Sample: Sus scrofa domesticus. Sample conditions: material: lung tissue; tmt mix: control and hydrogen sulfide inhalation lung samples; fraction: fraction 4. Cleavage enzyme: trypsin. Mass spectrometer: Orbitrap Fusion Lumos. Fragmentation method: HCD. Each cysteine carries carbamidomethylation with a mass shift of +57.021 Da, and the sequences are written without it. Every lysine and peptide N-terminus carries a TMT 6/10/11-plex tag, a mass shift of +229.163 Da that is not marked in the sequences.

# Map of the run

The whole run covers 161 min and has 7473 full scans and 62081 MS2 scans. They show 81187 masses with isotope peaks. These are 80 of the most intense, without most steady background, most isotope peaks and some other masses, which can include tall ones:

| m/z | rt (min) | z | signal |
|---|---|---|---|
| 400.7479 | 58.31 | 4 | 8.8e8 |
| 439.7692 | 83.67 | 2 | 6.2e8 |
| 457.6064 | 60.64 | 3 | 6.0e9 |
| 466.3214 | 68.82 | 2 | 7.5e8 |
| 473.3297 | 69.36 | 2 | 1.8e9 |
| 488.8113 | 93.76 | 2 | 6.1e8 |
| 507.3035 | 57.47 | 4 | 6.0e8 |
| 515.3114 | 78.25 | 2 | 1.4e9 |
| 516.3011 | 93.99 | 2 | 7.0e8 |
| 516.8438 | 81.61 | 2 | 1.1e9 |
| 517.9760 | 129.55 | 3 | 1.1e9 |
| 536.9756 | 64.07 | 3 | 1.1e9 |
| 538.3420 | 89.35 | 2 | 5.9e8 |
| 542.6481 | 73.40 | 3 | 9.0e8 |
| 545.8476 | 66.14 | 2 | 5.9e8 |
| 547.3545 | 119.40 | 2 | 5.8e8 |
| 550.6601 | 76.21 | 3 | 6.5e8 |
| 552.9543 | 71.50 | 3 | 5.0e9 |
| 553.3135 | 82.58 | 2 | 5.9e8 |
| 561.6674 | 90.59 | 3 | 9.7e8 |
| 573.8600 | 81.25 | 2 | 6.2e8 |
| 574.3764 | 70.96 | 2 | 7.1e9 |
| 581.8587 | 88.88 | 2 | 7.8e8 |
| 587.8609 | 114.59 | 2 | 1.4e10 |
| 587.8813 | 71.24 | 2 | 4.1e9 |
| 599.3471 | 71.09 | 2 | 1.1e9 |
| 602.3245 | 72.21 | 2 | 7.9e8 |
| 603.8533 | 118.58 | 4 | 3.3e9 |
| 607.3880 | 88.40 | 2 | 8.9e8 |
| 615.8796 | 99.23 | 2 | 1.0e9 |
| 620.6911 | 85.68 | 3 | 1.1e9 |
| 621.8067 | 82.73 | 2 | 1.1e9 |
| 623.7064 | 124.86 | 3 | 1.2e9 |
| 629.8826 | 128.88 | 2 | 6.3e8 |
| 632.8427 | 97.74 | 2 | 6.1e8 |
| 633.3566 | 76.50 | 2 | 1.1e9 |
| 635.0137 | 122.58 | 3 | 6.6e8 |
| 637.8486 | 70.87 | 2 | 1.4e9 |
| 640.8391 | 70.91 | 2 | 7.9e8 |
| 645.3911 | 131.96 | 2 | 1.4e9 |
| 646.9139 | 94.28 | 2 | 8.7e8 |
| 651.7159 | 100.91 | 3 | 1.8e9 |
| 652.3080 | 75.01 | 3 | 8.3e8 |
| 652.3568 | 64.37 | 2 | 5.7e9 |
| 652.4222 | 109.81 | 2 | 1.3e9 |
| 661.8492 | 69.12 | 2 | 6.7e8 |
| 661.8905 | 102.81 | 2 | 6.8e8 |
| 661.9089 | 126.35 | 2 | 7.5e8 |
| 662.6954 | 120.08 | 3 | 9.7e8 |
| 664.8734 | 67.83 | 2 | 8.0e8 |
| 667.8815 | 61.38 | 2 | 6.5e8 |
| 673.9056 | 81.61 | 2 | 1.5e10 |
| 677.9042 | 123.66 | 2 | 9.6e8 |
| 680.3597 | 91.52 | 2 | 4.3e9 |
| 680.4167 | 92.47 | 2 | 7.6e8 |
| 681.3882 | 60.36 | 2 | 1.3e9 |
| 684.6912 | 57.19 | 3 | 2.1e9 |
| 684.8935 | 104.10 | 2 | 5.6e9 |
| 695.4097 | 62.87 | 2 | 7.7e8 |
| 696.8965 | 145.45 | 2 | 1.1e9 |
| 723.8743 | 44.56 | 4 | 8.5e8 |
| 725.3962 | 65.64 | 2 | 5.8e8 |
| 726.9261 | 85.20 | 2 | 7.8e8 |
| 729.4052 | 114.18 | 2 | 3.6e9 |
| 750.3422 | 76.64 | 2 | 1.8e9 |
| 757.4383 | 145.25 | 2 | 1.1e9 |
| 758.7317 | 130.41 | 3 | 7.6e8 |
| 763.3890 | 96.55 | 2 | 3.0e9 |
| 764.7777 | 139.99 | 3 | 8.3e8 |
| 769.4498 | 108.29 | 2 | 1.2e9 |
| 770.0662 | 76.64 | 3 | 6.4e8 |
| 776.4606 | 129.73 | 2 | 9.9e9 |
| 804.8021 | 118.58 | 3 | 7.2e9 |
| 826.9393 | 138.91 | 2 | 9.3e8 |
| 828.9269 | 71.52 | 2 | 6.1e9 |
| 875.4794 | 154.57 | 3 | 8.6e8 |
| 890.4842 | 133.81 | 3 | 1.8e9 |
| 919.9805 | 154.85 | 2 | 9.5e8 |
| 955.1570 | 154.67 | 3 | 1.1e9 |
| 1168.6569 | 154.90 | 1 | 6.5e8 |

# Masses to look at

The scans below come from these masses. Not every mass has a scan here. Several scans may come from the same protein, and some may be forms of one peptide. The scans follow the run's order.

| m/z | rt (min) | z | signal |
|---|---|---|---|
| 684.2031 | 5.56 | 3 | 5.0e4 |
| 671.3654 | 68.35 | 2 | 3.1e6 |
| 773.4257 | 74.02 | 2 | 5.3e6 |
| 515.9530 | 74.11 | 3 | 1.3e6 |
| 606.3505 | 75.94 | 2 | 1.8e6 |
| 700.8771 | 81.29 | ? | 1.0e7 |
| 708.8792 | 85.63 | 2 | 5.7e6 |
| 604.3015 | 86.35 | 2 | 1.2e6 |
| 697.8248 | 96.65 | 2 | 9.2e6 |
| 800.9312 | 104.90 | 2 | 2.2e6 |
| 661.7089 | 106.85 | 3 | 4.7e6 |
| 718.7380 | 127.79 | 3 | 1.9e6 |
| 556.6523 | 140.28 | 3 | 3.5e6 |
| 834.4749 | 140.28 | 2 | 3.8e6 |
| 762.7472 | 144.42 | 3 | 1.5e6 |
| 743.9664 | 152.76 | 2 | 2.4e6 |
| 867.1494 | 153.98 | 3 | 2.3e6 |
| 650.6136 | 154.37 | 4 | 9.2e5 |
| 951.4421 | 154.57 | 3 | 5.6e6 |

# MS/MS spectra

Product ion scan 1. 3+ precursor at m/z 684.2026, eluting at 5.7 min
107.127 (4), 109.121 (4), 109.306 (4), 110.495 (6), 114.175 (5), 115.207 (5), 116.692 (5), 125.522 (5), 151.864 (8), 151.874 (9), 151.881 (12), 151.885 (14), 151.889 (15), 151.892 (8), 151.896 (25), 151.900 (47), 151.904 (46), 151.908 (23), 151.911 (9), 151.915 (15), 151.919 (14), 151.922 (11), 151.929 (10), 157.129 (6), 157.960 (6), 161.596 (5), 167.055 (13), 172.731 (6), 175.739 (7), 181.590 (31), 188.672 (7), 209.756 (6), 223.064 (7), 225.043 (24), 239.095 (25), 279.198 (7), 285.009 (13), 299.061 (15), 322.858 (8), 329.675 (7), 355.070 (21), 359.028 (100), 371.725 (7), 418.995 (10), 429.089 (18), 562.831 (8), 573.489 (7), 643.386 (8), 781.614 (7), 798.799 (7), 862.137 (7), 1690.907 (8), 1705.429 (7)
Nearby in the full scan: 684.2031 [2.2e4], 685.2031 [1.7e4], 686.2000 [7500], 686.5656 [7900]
Fragment annotation: nothing assigned
Likeliest peptide: not identified

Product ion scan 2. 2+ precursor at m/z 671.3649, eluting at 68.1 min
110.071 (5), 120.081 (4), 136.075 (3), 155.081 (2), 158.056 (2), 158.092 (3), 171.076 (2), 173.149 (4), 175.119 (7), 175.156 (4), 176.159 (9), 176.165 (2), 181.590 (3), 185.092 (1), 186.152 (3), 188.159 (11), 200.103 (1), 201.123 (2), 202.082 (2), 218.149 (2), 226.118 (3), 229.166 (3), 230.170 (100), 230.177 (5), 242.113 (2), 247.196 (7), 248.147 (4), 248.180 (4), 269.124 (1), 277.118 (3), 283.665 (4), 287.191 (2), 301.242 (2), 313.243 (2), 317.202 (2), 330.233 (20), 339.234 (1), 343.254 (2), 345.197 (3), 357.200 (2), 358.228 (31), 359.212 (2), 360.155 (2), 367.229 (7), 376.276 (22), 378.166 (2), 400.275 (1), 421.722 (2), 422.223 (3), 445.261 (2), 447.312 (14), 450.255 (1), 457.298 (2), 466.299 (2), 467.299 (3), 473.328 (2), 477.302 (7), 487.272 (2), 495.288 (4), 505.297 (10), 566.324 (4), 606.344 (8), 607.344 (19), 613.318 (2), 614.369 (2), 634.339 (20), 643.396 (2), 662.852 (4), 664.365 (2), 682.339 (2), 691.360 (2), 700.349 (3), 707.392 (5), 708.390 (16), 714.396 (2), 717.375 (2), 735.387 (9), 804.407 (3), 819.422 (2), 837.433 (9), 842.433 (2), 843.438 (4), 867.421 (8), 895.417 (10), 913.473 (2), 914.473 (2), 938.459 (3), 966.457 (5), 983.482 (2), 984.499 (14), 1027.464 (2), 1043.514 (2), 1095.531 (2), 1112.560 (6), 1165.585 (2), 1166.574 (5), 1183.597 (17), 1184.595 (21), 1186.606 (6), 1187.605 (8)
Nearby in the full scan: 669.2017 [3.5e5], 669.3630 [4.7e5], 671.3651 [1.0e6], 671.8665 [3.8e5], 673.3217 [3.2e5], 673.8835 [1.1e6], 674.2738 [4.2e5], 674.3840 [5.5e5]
Fragment annotation:
- Imm-F, 120.081
- tag ion, 230.170
- a1, 330.233
- b1, 358.228
- internal FET-H2O, 360.155
- y1, 376.276
- internal FET, 378.166
- y2, 447.312
- a2, 477.302
- b2, 505.297
- a3, 606.344
- y3, 607.344
- b3, 634.339
- prec-NH3++, 662.852
- y4-NH3, 691.360
- a4, 707.392
- y4, 708.390
- b4-H2O, 717.375
- b4, 735.387
- y5-H2O, 819.422
- y5, 837.433
- a5, 867.421
- b5, 895.417
- a6, 938.459
- b6, 966.457
- y6, 984.499
Likeliest peptide: QFETCAK (secure)

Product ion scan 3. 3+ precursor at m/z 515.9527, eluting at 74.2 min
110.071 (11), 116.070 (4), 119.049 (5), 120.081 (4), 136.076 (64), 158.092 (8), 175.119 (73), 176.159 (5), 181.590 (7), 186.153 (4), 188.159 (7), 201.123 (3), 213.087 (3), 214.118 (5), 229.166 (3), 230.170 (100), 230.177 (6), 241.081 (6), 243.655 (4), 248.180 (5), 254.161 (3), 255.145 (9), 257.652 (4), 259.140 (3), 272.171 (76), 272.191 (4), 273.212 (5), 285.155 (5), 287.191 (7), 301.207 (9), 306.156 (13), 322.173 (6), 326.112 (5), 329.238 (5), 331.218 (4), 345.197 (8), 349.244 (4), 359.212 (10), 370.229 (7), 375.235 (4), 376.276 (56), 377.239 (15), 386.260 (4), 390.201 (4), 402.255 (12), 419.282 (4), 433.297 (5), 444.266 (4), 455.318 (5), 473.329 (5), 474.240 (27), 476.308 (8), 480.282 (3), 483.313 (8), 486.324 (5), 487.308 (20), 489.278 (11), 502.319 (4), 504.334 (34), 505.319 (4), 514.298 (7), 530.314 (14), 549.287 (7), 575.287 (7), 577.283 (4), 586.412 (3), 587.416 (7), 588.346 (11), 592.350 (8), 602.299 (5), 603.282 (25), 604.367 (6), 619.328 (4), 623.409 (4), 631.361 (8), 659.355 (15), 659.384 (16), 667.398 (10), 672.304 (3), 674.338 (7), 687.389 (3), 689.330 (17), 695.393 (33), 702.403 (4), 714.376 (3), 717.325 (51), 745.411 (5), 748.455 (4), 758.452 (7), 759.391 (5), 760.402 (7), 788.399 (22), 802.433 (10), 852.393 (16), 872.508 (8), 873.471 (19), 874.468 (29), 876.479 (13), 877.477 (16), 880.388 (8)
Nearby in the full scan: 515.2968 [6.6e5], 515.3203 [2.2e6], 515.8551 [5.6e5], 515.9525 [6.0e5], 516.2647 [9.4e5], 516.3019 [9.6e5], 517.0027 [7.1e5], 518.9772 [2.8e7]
Fragment annotation:
- y1-NH3, 158.092
- y1, 175.119
- tag ion, 230.170
- y2-NH3, 259.140
- a1, 273.212
- b1, 301.207
- y3, 375.235
- b2, 402.255
- y4, 489.278
- a3, 502.319
- b3, 530.314
- y5, 588.346
- a4, 631.361
- b4, 659.355
- y6, 659.384
- y7, 758.452
- a5, 760.402
- b5, 788.399
Likeliest peptide: ATQEEVAVNVTR (secure)

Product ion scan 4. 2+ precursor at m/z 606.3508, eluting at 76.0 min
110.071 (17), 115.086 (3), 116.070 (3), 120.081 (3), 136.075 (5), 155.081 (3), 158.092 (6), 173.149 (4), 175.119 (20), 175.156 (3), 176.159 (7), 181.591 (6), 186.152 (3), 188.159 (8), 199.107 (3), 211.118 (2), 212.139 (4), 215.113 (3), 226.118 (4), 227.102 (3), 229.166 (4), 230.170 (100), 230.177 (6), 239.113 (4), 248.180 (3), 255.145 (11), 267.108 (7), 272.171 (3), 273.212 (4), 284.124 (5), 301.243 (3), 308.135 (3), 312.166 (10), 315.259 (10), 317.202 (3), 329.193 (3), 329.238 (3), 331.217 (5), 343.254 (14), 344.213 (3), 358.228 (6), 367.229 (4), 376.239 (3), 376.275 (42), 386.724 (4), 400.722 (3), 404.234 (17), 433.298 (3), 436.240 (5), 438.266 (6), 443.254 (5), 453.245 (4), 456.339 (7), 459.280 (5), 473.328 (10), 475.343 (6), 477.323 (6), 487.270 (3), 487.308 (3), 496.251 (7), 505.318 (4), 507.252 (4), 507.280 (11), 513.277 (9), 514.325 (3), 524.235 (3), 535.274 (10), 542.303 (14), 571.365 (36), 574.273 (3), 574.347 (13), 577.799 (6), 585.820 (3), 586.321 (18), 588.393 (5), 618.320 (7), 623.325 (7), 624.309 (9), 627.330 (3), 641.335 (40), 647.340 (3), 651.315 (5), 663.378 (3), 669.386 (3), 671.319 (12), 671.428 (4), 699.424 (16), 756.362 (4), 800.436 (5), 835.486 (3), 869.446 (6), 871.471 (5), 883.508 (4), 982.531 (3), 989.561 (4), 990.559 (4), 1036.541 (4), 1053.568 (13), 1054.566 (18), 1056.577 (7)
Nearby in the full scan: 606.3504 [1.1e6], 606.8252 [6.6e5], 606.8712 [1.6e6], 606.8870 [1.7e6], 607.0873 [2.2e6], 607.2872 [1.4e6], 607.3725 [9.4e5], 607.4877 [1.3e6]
Fragment annotation:
- y1-NH3, 158.092
- y1, 175.119
- tag ion, 230.170
- y2-NH3, 255.145
- y2, 272.171
- y3-NH3, 312.166
- a1, 315.259
- y3, 329.193
- b1, 343.254
- b2, 456.339
- y5-NH3, 496.251
- y5, 513.277
- b3, 571.365
- y6-H2O, 623.325
- y6-NH3, 624.309
- y6, 641.335
- a4, 671.428
- b4, 699.424
- y7, 756.362
- y8, 869.446
- b6, 883.508
Likeliest peptide: LLDQPSGPR (secure)

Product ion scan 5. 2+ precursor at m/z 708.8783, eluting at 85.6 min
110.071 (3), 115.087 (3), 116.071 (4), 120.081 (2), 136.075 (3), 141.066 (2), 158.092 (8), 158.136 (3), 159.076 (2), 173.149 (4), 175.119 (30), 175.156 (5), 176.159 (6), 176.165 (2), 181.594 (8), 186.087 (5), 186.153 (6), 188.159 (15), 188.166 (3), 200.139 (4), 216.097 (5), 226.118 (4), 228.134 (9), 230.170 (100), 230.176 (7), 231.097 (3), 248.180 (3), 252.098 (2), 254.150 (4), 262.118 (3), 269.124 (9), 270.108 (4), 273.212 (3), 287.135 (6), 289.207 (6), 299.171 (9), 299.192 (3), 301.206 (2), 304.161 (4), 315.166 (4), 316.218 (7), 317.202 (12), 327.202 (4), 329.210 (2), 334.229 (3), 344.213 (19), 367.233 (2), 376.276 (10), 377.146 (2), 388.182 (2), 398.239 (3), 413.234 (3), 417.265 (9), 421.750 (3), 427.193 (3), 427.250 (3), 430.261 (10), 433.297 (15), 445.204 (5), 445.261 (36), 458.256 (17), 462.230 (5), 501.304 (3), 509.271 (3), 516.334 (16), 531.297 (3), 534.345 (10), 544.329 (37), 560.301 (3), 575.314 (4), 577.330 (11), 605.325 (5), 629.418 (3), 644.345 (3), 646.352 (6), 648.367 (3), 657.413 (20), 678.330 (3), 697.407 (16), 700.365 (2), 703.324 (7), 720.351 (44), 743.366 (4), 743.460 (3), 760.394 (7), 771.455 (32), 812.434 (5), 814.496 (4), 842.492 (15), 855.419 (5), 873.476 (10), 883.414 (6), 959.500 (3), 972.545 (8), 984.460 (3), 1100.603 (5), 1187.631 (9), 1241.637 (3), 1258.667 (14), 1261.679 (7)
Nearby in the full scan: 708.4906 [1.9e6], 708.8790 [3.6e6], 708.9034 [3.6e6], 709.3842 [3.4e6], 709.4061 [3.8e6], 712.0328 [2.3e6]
Fragment annotation:
- Imm-F, 120.081
- Imm-Y, 136.075
- tag ion, 230.170
- a1, 316.218
- b1, 344.213
- y1, 376.276
- internal NFD, 377.146
- a2, 430.261
- y2, 433.297
- b2, 458.256
- y3-H2O, 516.334
- y3, 534.345
- a3, 577.330
- b3, 605.325
- y4, 697.407
- prec-NH3++, 700.365
- b4-NH3, 703.324
- b4, 720.351
- y5, 812.434
- a5, 855.419
- b5, 883.414
- y6, 959.500
- b6, 984.460
Likeliest peptide: NNFDYTGK (secure)
Looks chimeric with: SQVINAIGTER (2+), giving y1 175.119, y2 304.161, b2 445.261, y4 462.230, b3 544.329, y5 575.314, y6 646.352, b4 657.413, y7 760.394, b5 771.455, b6 842.492, y8 873.476, y9 972.545, y10 1100.603

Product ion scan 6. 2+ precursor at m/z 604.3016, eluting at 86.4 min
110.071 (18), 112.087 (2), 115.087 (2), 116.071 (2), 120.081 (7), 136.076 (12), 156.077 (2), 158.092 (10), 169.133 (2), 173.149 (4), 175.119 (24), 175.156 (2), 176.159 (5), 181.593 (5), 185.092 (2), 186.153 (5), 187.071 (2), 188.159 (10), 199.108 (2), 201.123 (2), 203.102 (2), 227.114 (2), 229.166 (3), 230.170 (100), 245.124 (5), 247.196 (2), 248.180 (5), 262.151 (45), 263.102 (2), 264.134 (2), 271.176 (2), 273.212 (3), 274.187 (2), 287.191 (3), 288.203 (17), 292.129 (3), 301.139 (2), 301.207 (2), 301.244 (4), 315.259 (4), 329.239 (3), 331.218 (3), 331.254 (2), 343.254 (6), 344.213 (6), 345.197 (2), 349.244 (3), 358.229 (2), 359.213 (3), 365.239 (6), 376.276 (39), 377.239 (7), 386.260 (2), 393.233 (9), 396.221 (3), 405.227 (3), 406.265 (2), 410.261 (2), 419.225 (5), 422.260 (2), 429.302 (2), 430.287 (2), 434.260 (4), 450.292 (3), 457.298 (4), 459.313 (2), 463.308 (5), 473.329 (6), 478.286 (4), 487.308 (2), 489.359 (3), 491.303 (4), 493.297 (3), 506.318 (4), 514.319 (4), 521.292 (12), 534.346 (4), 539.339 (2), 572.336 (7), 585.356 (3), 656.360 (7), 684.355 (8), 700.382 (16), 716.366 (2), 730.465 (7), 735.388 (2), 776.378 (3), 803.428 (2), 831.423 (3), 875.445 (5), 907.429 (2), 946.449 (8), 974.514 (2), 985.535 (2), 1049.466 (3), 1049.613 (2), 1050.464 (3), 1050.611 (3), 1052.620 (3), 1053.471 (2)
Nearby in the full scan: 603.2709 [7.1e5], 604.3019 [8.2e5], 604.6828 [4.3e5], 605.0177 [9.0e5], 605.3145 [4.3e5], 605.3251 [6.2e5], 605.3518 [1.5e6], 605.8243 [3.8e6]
Fragment annotation:
- Imm-R-NH3, 112.087
- Imm-F, 120.081
- Imm-Y, 136.076
- y1-NH3, 158.092
- y1, 175.119
- tag ion, 230.170
- y2-NH3, 245.124
- y2, 262.151
- a1, 365.239
- b1, 393.233
- a2, 493.297
- b2, 521.292
- a3, 656.360
- b3, 684.355
- a4, 803.428
- b4, 831.423
- b5, 946.449
Likeliest peptide: YQYFDSR (secure)

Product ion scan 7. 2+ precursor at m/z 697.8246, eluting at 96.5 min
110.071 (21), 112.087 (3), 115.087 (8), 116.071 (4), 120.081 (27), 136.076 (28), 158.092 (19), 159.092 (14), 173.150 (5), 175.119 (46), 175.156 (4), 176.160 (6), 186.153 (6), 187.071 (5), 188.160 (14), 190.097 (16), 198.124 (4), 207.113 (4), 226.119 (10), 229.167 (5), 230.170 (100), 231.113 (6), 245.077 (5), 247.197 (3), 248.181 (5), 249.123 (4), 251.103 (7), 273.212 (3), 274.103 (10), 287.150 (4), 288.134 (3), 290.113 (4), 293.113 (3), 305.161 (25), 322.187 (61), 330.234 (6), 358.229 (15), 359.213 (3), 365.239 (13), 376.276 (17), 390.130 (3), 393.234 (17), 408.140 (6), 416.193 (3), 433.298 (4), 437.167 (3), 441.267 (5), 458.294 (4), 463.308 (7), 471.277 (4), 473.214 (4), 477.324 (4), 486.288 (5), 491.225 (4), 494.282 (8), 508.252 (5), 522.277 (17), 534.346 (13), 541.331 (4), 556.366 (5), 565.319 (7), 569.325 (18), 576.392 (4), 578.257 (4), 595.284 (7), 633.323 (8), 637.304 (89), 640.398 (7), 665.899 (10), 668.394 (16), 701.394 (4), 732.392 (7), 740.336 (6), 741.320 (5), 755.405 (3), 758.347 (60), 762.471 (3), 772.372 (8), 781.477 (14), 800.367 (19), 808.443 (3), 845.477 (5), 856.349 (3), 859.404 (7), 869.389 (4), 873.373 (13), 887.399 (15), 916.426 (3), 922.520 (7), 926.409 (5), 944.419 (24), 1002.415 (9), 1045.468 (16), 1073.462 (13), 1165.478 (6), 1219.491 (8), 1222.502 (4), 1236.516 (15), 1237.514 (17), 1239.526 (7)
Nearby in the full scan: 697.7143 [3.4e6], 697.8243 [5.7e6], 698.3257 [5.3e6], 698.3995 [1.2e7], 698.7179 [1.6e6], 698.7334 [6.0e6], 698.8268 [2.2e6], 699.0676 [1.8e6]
Fragment annotation:
- Imm-R-NH3, 112.087
- Imm-F, 120.081
- Imm-Y, 136.076
- y1-NH3, 158.092
- y1, 175.119
- internal GE, 187.071
- tag ion, 230.170
- internal ED, 245.077
- internal YS, 251.103
- internal SGE, 274.103
- y2-NH3, 305.161
- y2, 322.187
- a1, 365.239
- internal EDY-H2O, 390.130
- b1, 393.234
- internal EDY, 408.140
- internal YSGE, 437.167
- y4-NH3, 491.225
- a2, 494.282
- y4, 508.252
- b2, 522.277
- y5-NH3, 578.257
- y5, 595.284
- b3, 637.304
- y6-H2O, 740.336
- y6-NH3, 741.320
- y6, 758.347
- a4, 772.372
- b4, 800.367
- y7-NH3, 856.349
- a5, 859.404
- b5-H2O, 869.389
- y7, 873.373
- b5, 887.399
- a6, 916.426
- b6-H2O, 926.409
- b6, 944.419
- y8, 1002.415
- a7, 1045.468
- b7, 1073.462
Likeliest peptide: YEDYSGEFR (secure)

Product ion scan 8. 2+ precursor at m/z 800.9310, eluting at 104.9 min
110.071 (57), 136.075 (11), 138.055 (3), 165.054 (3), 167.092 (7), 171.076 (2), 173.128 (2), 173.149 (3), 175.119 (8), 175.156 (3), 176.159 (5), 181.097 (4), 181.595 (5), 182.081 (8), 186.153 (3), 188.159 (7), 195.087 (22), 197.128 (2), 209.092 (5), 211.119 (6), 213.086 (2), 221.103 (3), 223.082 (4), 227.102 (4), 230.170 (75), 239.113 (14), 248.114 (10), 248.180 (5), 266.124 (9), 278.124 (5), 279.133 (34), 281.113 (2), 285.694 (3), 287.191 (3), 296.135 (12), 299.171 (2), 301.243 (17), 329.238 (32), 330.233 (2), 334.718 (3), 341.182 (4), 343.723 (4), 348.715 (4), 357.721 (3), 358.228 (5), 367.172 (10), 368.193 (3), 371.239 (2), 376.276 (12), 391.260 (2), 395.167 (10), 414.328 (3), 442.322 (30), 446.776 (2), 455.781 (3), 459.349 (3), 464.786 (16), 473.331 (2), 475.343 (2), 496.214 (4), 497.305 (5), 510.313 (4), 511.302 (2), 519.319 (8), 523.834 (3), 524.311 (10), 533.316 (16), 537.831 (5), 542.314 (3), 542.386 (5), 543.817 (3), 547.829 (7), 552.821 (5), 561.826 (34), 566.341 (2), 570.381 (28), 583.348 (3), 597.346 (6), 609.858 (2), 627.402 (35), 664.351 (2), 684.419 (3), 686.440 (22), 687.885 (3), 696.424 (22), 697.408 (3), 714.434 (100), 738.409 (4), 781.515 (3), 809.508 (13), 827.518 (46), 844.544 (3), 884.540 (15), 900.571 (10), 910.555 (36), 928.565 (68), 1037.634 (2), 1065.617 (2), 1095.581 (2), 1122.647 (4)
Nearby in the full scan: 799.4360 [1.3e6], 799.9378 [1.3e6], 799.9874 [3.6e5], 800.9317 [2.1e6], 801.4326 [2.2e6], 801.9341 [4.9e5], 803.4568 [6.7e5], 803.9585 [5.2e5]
Fragment annotation:
- Imm-H, 110.071
- Imm-Y, 136.075
- internal HG-CO, 167.092
- y1, 182.081
- internal HG, 195.087
- internal EP-H2O, 209.092
- internal TH-CO, 211.119
- internal TH-H2O, 221.103
- internal EP, 227.102
- tag ion, 230.170
- internal TH, 239.113
- internal HGA, 266.124
- internal THG-H2O, 278.124
- y2, 279.133
- internal THG, 296.135
- internal LQG, 299.171
- a1, 301.243
- b1, 329.238
- internal THGA, 367.172
- internal HGAE, 395.167
- a2, 414.328
- b2, 442.322
- b8-H2O++, 524.311
- b8++, 533.316
- a3, 542.386
- b9-H2O++, 552.821
- b9++, 561.826
- b3, 570.381
- b10++, 597.346
- b4, 627.402
- a5, 686.440
- b5-H2O, 696.424
- b5-NH3, 697.408
- b5, 714.434
- b6-H2O, 809.508
- b6, 827.518
- a7, 900.571
- b7-H2O, 910.555
- b7, 928.565
- a8, 1037.634
- b8, 1065.617
- b9, 1122.647
Likeliest peptide: VLQGSITHGAEPY (secure)

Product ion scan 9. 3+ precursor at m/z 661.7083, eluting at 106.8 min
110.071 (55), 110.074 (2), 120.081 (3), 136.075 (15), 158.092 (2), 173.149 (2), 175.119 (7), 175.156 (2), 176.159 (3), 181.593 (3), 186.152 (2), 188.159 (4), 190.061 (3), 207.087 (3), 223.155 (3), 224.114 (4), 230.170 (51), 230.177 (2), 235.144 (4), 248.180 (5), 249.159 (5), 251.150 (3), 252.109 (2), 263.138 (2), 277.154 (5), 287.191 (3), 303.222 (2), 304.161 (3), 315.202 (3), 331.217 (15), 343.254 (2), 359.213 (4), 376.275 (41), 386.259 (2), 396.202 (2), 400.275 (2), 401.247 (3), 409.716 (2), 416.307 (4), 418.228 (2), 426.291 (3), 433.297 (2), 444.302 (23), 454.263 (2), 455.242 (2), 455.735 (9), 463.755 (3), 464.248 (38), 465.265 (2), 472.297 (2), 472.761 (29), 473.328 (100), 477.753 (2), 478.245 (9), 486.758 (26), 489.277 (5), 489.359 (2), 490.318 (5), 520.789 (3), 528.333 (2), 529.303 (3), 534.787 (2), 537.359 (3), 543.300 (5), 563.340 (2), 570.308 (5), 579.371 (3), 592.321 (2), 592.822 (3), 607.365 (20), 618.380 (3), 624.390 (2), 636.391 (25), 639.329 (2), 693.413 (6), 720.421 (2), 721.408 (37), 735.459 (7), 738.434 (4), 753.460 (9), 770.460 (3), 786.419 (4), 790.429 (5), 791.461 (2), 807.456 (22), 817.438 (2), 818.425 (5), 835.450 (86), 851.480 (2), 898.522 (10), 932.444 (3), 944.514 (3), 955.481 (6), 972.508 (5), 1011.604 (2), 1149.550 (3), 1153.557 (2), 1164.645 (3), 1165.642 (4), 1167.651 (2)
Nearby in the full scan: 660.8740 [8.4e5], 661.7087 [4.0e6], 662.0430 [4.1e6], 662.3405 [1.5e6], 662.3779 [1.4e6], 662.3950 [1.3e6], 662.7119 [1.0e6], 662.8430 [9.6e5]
Fragment annotation:
- Imm-H, 110.071
- Imm-Y, 136.075
- internal HL-CO, 223.155
- internal NH-CO, 224.114
- tag ion, 230.170
- internal YV-CO, 235.144
- internal IY-CO, 249.159
- internal HL, 251.150
- internal NH, 252.109
- internal YV, 263.138
- internal IY, 277.154
- a1, 303.222
- b1, 331.217
- y1, 376.275
- a2, 416.307
- b2-H2O, 426.291
- b2, 444.302
- y2, 473.328
- b6-H2O++, 477.753
- b6-NH3++, 478.245
- b6++, 486.758
- b7-NH3++, 534.787
- b7++, 543.300
- a3, 579.371
- b3, 607.365
- y3-H2O, 618.380
- y3, 636.391
- a4, 693.413
- b4, 721.408
- y4, 735.459
- a5, 807.456
- b5-H2O, 817.438
- b5-NH3, 818.425
- b5, 835.450
- y5, 898.522
- a6, 944.514
- b6-NH3, 955.481
- b6, 972.508
- y6, 1011.604
Likeliest peptide: TIYNNHLYVYPK (secure)

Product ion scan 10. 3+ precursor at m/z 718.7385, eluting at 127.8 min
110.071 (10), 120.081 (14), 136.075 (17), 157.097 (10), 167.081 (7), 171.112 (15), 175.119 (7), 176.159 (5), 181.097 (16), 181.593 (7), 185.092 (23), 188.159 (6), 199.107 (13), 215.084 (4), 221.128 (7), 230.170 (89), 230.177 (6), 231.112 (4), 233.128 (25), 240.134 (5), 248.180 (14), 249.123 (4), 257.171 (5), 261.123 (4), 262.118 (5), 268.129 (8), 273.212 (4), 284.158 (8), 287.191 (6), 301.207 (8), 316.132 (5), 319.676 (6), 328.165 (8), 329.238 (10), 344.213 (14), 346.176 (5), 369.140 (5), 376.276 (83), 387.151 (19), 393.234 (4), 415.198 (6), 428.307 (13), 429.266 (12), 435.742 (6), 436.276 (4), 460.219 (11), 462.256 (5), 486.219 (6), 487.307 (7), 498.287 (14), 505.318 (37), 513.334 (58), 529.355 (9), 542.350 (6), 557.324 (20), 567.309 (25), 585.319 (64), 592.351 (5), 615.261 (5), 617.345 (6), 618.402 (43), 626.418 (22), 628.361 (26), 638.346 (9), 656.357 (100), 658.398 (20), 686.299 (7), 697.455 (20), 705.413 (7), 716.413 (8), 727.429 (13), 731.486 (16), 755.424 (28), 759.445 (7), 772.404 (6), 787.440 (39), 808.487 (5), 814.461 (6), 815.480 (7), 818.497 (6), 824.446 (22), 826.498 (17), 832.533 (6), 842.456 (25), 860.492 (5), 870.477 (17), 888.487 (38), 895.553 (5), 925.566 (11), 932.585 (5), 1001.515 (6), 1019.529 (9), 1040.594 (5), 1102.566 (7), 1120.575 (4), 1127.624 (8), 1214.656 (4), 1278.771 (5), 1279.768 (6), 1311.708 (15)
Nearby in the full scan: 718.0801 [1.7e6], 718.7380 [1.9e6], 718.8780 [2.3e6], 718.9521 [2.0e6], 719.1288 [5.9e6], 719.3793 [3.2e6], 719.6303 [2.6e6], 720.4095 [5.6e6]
Fragment annotation:
- tag ion, 230.170
- b1, 329.238
- y1, 376.276
- b2, 428.307
- y2-H2O, 487.307
- y2, 505.318
- b3, 529.355
- y3, 618.402
- b4, 658.398
- y4, 731.486
- a5, 759.445
- b5, 787.440
- y5, 832.533
- a6, 860.492
- b6-H2O, 870.477
- b6, 888.487
- b7-H2O, 1001.515
- b7, 1019.529
- b8-H2O, 1102.566
- b8, 1120.575
Likeliest peptide: VVTEETMTTTTIIEK (secure)
Looks chimeric with: GGPGSAVSPYPTFNPSSDVEALHK (4+), giving b2 344.213, b4 498.287, y2 513.334, b5 585.319, y3 626.418, b6 656.357, y4 697.455, b7 755.424, y5 826.498, b8 842.456, y6 925.566, y7 1040.594, y8 1127.624, y9 1214.656, y10 1311.708

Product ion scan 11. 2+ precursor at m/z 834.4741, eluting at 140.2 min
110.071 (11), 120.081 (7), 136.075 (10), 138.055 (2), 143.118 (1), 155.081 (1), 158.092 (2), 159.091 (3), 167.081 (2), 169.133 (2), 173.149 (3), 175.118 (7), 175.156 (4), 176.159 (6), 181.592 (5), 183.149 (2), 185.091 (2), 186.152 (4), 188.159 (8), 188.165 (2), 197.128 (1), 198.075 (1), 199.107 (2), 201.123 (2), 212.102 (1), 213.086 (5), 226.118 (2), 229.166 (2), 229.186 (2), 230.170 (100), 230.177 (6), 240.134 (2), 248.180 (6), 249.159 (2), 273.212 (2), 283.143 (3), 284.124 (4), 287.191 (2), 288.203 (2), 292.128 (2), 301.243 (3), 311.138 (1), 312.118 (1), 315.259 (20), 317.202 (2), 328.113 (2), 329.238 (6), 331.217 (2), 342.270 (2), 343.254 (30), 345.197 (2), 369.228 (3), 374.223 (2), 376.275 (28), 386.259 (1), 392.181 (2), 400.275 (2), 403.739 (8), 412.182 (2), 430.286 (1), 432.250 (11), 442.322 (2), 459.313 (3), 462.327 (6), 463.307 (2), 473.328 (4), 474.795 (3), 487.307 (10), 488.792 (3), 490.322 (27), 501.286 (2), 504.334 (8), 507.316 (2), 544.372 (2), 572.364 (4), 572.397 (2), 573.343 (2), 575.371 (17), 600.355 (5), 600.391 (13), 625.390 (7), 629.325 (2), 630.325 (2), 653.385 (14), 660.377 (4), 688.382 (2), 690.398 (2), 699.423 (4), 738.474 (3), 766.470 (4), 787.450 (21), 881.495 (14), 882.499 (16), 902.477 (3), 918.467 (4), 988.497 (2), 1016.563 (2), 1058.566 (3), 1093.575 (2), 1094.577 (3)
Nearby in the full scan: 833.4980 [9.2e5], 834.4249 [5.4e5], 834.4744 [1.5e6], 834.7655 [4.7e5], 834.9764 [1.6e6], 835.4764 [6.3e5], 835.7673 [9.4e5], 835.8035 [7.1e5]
Fragment annotation:
- Imm-F, 120.081
- Imm-Y, 136.075
- tag ion, 230.170
- internal PDA, 284.124
- a1, 315.259
- internal DPD, 328.113
- b1, 343.254
- y1, 376.275
- internal YLD, 392.181
- internal PDAQ, 412.182
- a2, 462.327
- y2-NH3, 487.307
- b2, 490.322
- y2, 504.334
- y3, 575.371
- a3, 625.390
- b3, 653.385
- y4, 690.398
- a4, 738.474
- b4, 766.470
- y5, 787.450
- b5, 881.495
- b5 isotope, 882.499
- y6, 902.477
- b7, 1093.575
Likeliest peptide: LFYLDPDAQK (secure)

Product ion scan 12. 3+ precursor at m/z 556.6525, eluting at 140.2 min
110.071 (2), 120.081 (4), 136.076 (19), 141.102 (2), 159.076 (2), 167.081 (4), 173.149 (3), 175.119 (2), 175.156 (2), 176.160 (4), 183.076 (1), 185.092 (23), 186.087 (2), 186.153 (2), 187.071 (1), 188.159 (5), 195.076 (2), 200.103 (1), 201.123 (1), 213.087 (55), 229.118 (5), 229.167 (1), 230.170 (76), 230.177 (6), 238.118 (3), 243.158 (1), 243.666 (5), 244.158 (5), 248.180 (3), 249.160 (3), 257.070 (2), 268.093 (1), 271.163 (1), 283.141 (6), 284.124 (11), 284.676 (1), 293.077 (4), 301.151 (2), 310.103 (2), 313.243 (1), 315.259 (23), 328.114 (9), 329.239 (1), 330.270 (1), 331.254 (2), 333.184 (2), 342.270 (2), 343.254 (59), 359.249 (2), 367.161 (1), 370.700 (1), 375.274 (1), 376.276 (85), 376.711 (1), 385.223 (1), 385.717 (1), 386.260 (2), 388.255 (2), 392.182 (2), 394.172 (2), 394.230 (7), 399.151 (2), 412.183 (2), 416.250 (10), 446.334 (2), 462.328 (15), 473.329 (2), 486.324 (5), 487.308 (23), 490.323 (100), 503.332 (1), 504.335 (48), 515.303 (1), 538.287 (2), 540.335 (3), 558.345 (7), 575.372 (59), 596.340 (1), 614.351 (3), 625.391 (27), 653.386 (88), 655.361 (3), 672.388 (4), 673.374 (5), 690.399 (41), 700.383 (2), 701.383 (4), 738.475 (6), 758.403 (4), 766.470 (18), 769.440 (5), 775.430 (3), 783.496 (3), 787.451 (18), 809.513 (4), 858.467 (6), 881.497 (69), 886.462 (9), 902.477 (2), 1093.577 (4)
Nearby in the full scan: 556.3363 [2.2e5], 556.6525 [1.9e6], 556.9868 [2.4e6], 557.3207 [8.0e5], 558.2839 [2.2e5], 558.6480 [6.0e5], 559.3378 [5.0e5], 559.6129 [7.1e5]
The same neutral mass as scan 11, in a different charge state and at about the same time. Recurring here: that scan's b5, b7, y1, y2, y3, y4, y5 and y6.
Fragment annotation:
- Imm-F, 120.081
- Imm-Y, 136.076
- internal DA-CO, 159.076
- internal DP-CO, 185.092
- internal DA, 187.071
- internal AQ, 200.103
- internal LD-CO, 201.123
- internal DP, 213.087
- internal LD, 229.118
- tag ion, 230.170
- y2-NH3++, 244.158
- internal PDA, 284.124
- a1, 315.259
- internal DPD, 328.114
- b1, 343.254
- y1-NH3, 359.249
- y1, 376.276
- y5-H2O++, 385.223
- y5-NH3++, 385.717
- internal YLD, 392.182
- y5++, 394.230
- internal DPDA, 399.151
- internal PDAQ, 412.183
- a2, 462.328
- y2-H2O, 486.324
- y2-NH3, 487.308
- b2, 490.323
- y2, 504.335
- y3-NH3, 558.345
- y3, 575.372
- a3, 625.391
- b3, 653.386
- y4-H2O, 672.388
- y4-NH3, 673.374
- y4, 690.399
- a4, 738.475
- b4, 766.470
- y5-H2O, 769.440
- y5, 787.451
- b5, 881.497
- y6, 902.477
- b7, 1093.577
Likeliest peptide: LFYLDPDAQK (secure)

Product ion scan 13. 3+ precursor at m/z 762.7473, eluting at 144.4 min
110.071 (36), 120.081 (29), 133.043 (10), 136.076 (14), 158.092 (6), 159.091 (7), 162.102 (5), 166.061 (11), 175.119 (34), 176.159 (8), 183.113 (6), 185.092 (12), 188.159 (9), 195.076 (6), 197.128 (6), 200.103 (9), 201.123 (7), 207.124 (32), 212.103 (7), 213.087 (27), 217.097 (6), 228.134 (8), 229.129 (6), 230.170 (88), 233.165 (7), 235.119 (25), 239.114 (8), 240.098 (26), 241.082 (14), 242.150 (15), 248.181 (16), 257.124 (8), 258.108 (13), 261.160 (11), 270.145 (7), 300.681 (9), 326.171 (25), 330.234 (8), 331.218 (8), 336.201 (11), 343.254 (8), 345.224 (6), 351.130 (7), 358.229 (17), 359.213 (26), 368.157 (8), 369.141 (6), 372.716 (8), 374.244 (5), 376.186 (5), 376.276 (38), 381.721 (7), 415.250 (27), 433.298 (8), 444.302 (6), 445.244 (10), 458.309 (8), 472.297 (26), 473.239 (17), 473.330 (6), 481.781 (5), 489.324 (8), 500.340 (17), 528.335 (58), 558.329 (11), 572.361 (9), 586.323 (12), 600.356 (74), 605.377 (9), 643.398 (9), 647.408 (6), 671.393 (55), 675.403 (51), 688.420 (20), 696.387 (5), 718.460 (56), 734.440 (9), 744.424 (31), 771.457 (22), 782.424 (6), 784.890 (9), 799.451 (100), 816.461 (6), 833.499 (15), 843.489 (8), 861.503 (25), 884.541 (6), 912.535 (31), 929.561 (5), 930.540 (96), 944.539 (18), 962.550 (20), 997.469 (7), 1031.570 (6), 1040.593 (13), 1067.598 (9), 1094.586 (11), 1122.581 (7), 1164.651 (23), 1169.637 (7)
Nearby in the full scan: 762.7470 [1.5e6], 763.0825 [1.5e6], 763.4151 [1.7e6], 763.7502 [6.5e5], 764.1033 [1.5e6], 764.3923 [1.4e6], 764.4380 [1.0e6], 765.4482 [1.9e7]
Fragment annotation:
- Imm-H, 110.071
- Imm-F, 120.081
- Imm-C(cam), 133.043
- y1-NH3, 158.092
- y1, 175.119
- y2-NH3, 229.129
- tag ion, 230.170
- internal PDI, 326.171
- a1, 330.234
- y3, 345.224
- b1, 358.229
- internal IFL, 374.244
- internal DIF, 376.186
- b2, 415.250
- y4, 458.309
- internal PDIF, 473.239
- a3, 500.340
- b3, 528.335
- internal PDIFL, 586.323
- y5, 605.377
- a4, 647.408
- b4, 675.403
- y6, 718.460
- b5-H2O, 744.424
- b12++, 784.890
- y7-NH3, 816.461
- b6-H2O, 843.489
- b6, 861.503
- y8-H2O, 912.535
- y8, 930.540
- b7-H2O, 944.539
- b7, 962.550
- y9, 1067.598
- a8, 1094.586
- b8, 1122.581
- y10, 1164.651
Likeliest peptide: QGIFSVTCPHPDIFLVAR (secure)

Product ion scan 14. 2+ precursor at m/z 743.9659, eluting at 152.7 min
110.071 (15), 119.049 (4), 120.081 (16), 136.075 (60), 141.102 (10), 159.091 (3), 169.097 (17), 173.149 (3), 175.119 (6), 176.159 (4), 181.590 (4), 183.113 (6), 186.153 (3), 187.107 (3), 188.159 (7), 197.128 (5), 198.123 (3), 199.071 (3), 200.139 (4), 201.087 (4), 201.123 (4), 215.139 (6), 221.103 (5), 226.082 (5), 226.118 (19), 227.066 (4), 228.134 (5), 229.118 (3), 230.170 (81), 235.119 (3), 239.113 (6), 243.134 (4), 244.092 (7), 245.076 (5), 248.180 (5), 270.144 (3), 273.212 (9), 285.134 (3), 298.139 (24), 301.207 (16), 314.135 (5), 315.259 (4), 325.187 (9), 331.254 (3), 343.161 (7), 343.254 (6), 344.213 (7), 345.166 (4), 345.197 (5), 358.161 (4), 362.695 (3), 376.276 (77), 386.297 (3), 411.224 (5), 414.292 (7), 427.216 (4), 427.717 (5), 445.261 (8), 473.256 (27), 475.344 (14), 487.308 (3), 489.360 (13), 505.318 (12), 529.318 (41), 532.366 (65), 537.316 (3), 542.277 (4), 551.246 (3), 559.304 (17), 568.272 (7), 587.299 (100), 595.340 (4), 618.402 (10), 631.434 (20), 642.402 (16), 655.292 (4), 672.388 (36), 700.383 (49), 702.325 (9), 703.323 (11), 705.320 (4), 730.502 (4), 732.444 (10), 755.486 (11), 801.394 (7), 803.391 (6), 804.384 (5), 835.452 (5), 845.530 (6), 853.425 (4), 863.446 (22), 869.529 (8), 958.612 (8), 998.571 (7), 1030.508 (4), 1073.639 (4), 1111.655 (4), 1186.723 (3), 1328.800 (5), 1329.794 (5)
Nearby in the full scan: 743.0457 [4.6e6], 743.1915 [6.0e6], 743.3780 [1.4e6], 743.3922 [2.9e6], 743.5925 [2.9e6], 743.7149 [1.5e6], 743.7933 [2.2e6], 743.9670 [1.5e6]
Fragment annotation:
- tag ion, 230.170
- a1, 273.212
- b1, 301.207
- y1, 376.276
- a2, 386.297
- b2, 414.292
- y2, 489.360
- b3, 529.318
- y3, 618.402
- b4, 642.402
- y4, 732.444
- b5, 755.486
- y5, 845.530
- b6, 869.529
- y6, 958.612
- b7, 998.571
- y7, 1073.639
- b8, 1111.655
- y8, 1186.723
Likeliest peptide: ALDLLNELK (secure)
Looks chimeric with: GGENIYPAELEDFFHTHPQVQDVQVVGVK (5+), giving b2 344.213, b3 473.256, y2 475.344, y3 532.366, b4 587.299, y4 631.434, b5 700.383, y5 730.502, b6 863.446

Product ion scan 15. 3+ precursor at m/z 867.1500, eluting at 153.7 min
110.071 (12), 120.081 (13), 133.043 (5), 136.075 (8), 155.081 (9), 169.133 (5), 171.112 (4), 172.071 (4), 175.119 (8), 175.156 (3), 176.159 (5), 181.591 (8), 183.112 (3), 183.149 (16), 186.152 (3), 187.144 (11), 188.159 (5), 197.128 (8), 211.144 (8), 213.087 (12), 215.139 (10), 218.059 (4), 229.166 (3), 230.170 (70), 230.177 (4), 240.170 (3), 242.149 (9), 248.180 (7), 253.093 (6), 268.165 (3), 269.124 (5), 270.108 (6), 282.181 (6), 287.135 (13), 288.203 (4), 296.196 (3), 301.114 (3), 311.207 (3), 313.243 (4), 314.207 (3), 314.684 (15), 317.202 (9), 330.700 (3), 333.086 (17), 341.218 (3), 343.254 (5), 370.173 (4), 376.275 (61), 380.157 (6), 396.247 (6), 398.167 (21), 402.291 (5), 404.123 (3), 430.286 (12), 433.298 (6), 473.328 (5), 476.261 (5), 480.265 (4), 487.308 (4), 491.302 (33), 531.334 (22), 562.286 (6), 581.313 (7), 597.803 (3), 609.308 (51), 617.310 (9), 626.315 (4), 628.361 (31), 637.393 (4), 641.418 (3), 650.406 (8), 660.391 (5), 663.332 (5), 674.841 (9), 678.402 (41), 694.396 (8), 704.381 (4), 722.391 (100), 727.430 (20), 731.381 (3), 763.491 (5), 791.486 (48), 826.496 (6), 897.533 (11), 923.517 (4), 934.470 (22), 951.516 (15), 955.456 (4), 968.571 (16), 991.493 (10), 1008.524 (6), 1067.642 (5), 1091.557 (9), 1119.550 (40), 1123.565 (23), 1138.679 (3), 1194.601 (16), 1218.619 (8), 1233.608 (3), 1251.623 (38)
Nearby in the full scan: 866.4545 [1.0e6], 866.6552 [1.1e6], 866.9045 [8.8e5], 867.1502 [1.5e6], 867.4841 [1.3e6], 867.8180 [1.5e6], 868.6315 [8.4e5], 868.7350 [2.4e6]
Fragment annotation:
- Imm-H, 110.071
- Imm-F, 120.081
- Imm-C(cam), 133.043
- tag ion, 230.170
- internal AVA, 242.149
- internal GPL, 268.165
- internal PLA, 282.181
- internal GDAG, 301.114
- y3++, 314.684
- b1, 317.202
- internal CGD, 333.086
- internal VAAV, 341.218
- y1, 376.275
- a2, 402.291
- internal CGDA, 404.123
- b2, 430.286
- y2, 491.302
- b3, 531.334
- y3, 628.361
- a4, 650.406
- b4-H2O, 660.391
- b4, 678.402
- y4, 727.430
- a5, 763.491
- b5, 791.486
- y5, 826.496
- y6, 897.533
- a6, 923.517
- b6, 951.516
- y7, 968.571
- y8, 1067.642
- b8, 1123.565
- y9, 1138.679
- b9, 1194.601
- b10-H2O, 1233.608
- b10, 1251.623
Likeliest peptide: SITFLCGDAGPLAVAAVVHDK (secure)

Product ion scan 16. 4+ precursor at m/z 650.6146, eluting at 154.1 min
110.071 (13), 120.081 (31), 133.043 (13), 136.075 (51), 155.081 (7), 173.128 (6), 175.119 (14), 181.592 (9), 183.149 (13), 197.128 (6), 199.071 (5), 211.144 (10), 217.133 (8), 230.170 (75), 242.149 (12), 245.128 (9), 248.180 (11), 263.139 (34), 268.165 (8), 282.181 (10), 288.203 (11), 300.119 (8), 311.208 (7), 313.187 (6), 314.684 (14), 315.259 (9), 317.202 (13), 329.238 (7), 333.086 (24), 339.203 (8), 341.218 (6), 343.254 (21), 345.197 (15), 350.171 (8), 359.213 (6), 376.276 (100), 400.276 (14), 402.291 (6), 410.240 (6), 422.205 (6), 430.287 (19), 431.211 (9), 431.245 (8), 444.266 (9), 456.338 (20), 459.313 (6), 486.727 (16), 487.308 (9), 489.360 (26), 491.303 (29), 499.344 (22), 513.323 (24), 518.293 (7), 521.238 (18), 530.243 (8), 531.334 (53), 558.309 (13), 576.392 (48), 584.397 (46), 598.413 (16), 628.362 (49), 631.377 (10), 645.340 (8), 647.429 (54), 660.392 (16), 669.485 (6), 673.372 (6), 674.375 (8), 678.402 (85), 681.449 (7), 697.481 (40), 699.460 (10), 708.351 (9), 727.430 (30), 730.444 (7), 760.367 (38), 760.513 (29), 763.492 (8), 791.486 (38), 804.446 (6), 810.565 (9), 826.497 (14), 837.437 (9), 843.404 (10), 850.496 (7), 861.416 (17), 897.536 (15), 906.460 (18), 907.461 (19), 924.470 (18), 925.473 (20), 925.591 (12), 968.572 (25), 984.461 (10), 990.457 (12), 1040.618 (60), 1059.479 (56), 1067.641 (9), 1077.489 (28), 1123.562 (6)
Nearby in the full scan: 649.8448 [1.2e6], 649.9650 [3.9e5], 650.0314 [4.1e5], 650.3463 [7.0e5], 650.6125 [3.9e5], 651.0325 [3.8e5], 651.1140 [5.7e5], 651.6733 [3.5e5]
Same neutral mass as scan 15, at another charge and at about the same time. Recurring here: scan 15's y2, y3, y3++, y4, y5, y6, y7 and y8.
Fragment annotation:
- Imm-H, 110.071
- Imm-F, 120.081
- Imm-C(cam), 133.043
- tag ion, 230.170
- internal AVA, 242.149
- internal GPL, 268.165
- internal PLA, 282.181
- internal AVAA, 313.187
- y3++, 314.684
- b1, 317.202
- internal CGD, 333.086
- internal AGPL, 339.203
- internal VAAV, 341.218
- y1, 376.276
- a2, 402.291
- b2, 430.287
- y2, 491.303
- b3-H2O, 513.323
- b3, 531.334
- y3, 628.362
- b4-H2O, 660.392
- b4, 678.402
- y4, 727.430
- a5, 763.492
- b5, 791.486
- y5, 826.497
- y6, 897.536
- y7, 968.572
- y8, 1067.641
- b8, 1123.562
Likeliest peptide: SITFLCGDAGPLAVAAVVHDK (secure)

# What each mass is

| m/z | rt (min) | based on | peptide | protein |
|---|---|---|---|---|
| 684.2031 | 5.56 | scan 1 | not assigned | - |
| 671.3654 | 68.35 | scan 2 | QFETCAK | DOCK9 |
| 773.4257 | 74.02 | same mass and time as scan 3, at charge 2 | ATQEEVAVNVTR | DOCK9 |
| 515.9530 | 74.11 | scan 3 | ATQEEVAVNVTR | DOCK9 |
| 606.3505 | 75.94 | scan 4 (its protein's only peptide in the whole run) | LLDQPSGPR | NOTCH3 (rests on one peptide) |
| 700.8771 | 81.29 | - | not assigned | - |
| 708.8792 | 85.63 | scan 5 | NNFDYTGK | DOCK9 |
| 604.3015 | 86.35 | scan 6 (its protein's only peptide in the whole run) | YQYFDSR | Transmembrane protein 18 (A0A8D2CF37) (rests on one peptide) |
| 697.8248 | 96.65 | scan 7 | YEDYSGEFR | DOCK9 |
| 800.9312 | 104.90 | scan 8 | VLQGSITHGAEPY | DOCK9 |
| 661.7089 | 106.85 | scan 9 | TIYNNHLYVYPK | DOCK9 |
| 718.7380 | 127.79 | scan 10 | VVTEETMTTTTIIEK | Ankyrin 3 (A0A8D0NUY2) |
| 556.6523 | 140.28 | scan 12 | LFYLDPDAQK | DOCK9 |
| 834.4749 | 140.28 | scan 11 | LFYLDPDAQK | DOCK9 |
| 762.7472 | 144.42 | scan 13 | QGIFSVTCPHPDIFLVAR | DOCK9 |
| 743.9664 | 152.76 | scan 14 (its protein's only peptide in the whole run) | ALDLLNELK | HAUS8 (rests on one peptide) |
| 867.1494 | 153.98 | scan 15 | SITFLCGDAGPLAVAAVVHDK | LANCL1 |
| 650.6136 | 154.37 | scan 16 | SITFLCGDAGPLAVAAVVHDK | LANCL1 |
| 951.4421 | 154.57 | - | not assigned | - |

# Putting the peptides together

- Scans 2, 3, 5, 7, 8, 9, 11, 12 and 13: 8 peptides of Dedicator of cytokinesis 9 (DOCK9, A0A4X1UUE9). These scans cover residues 322-330, 532-541, 655-672, 676-688, 803-809, 831-842, 1076-1087 and 1716-1723 of its 2305 residues.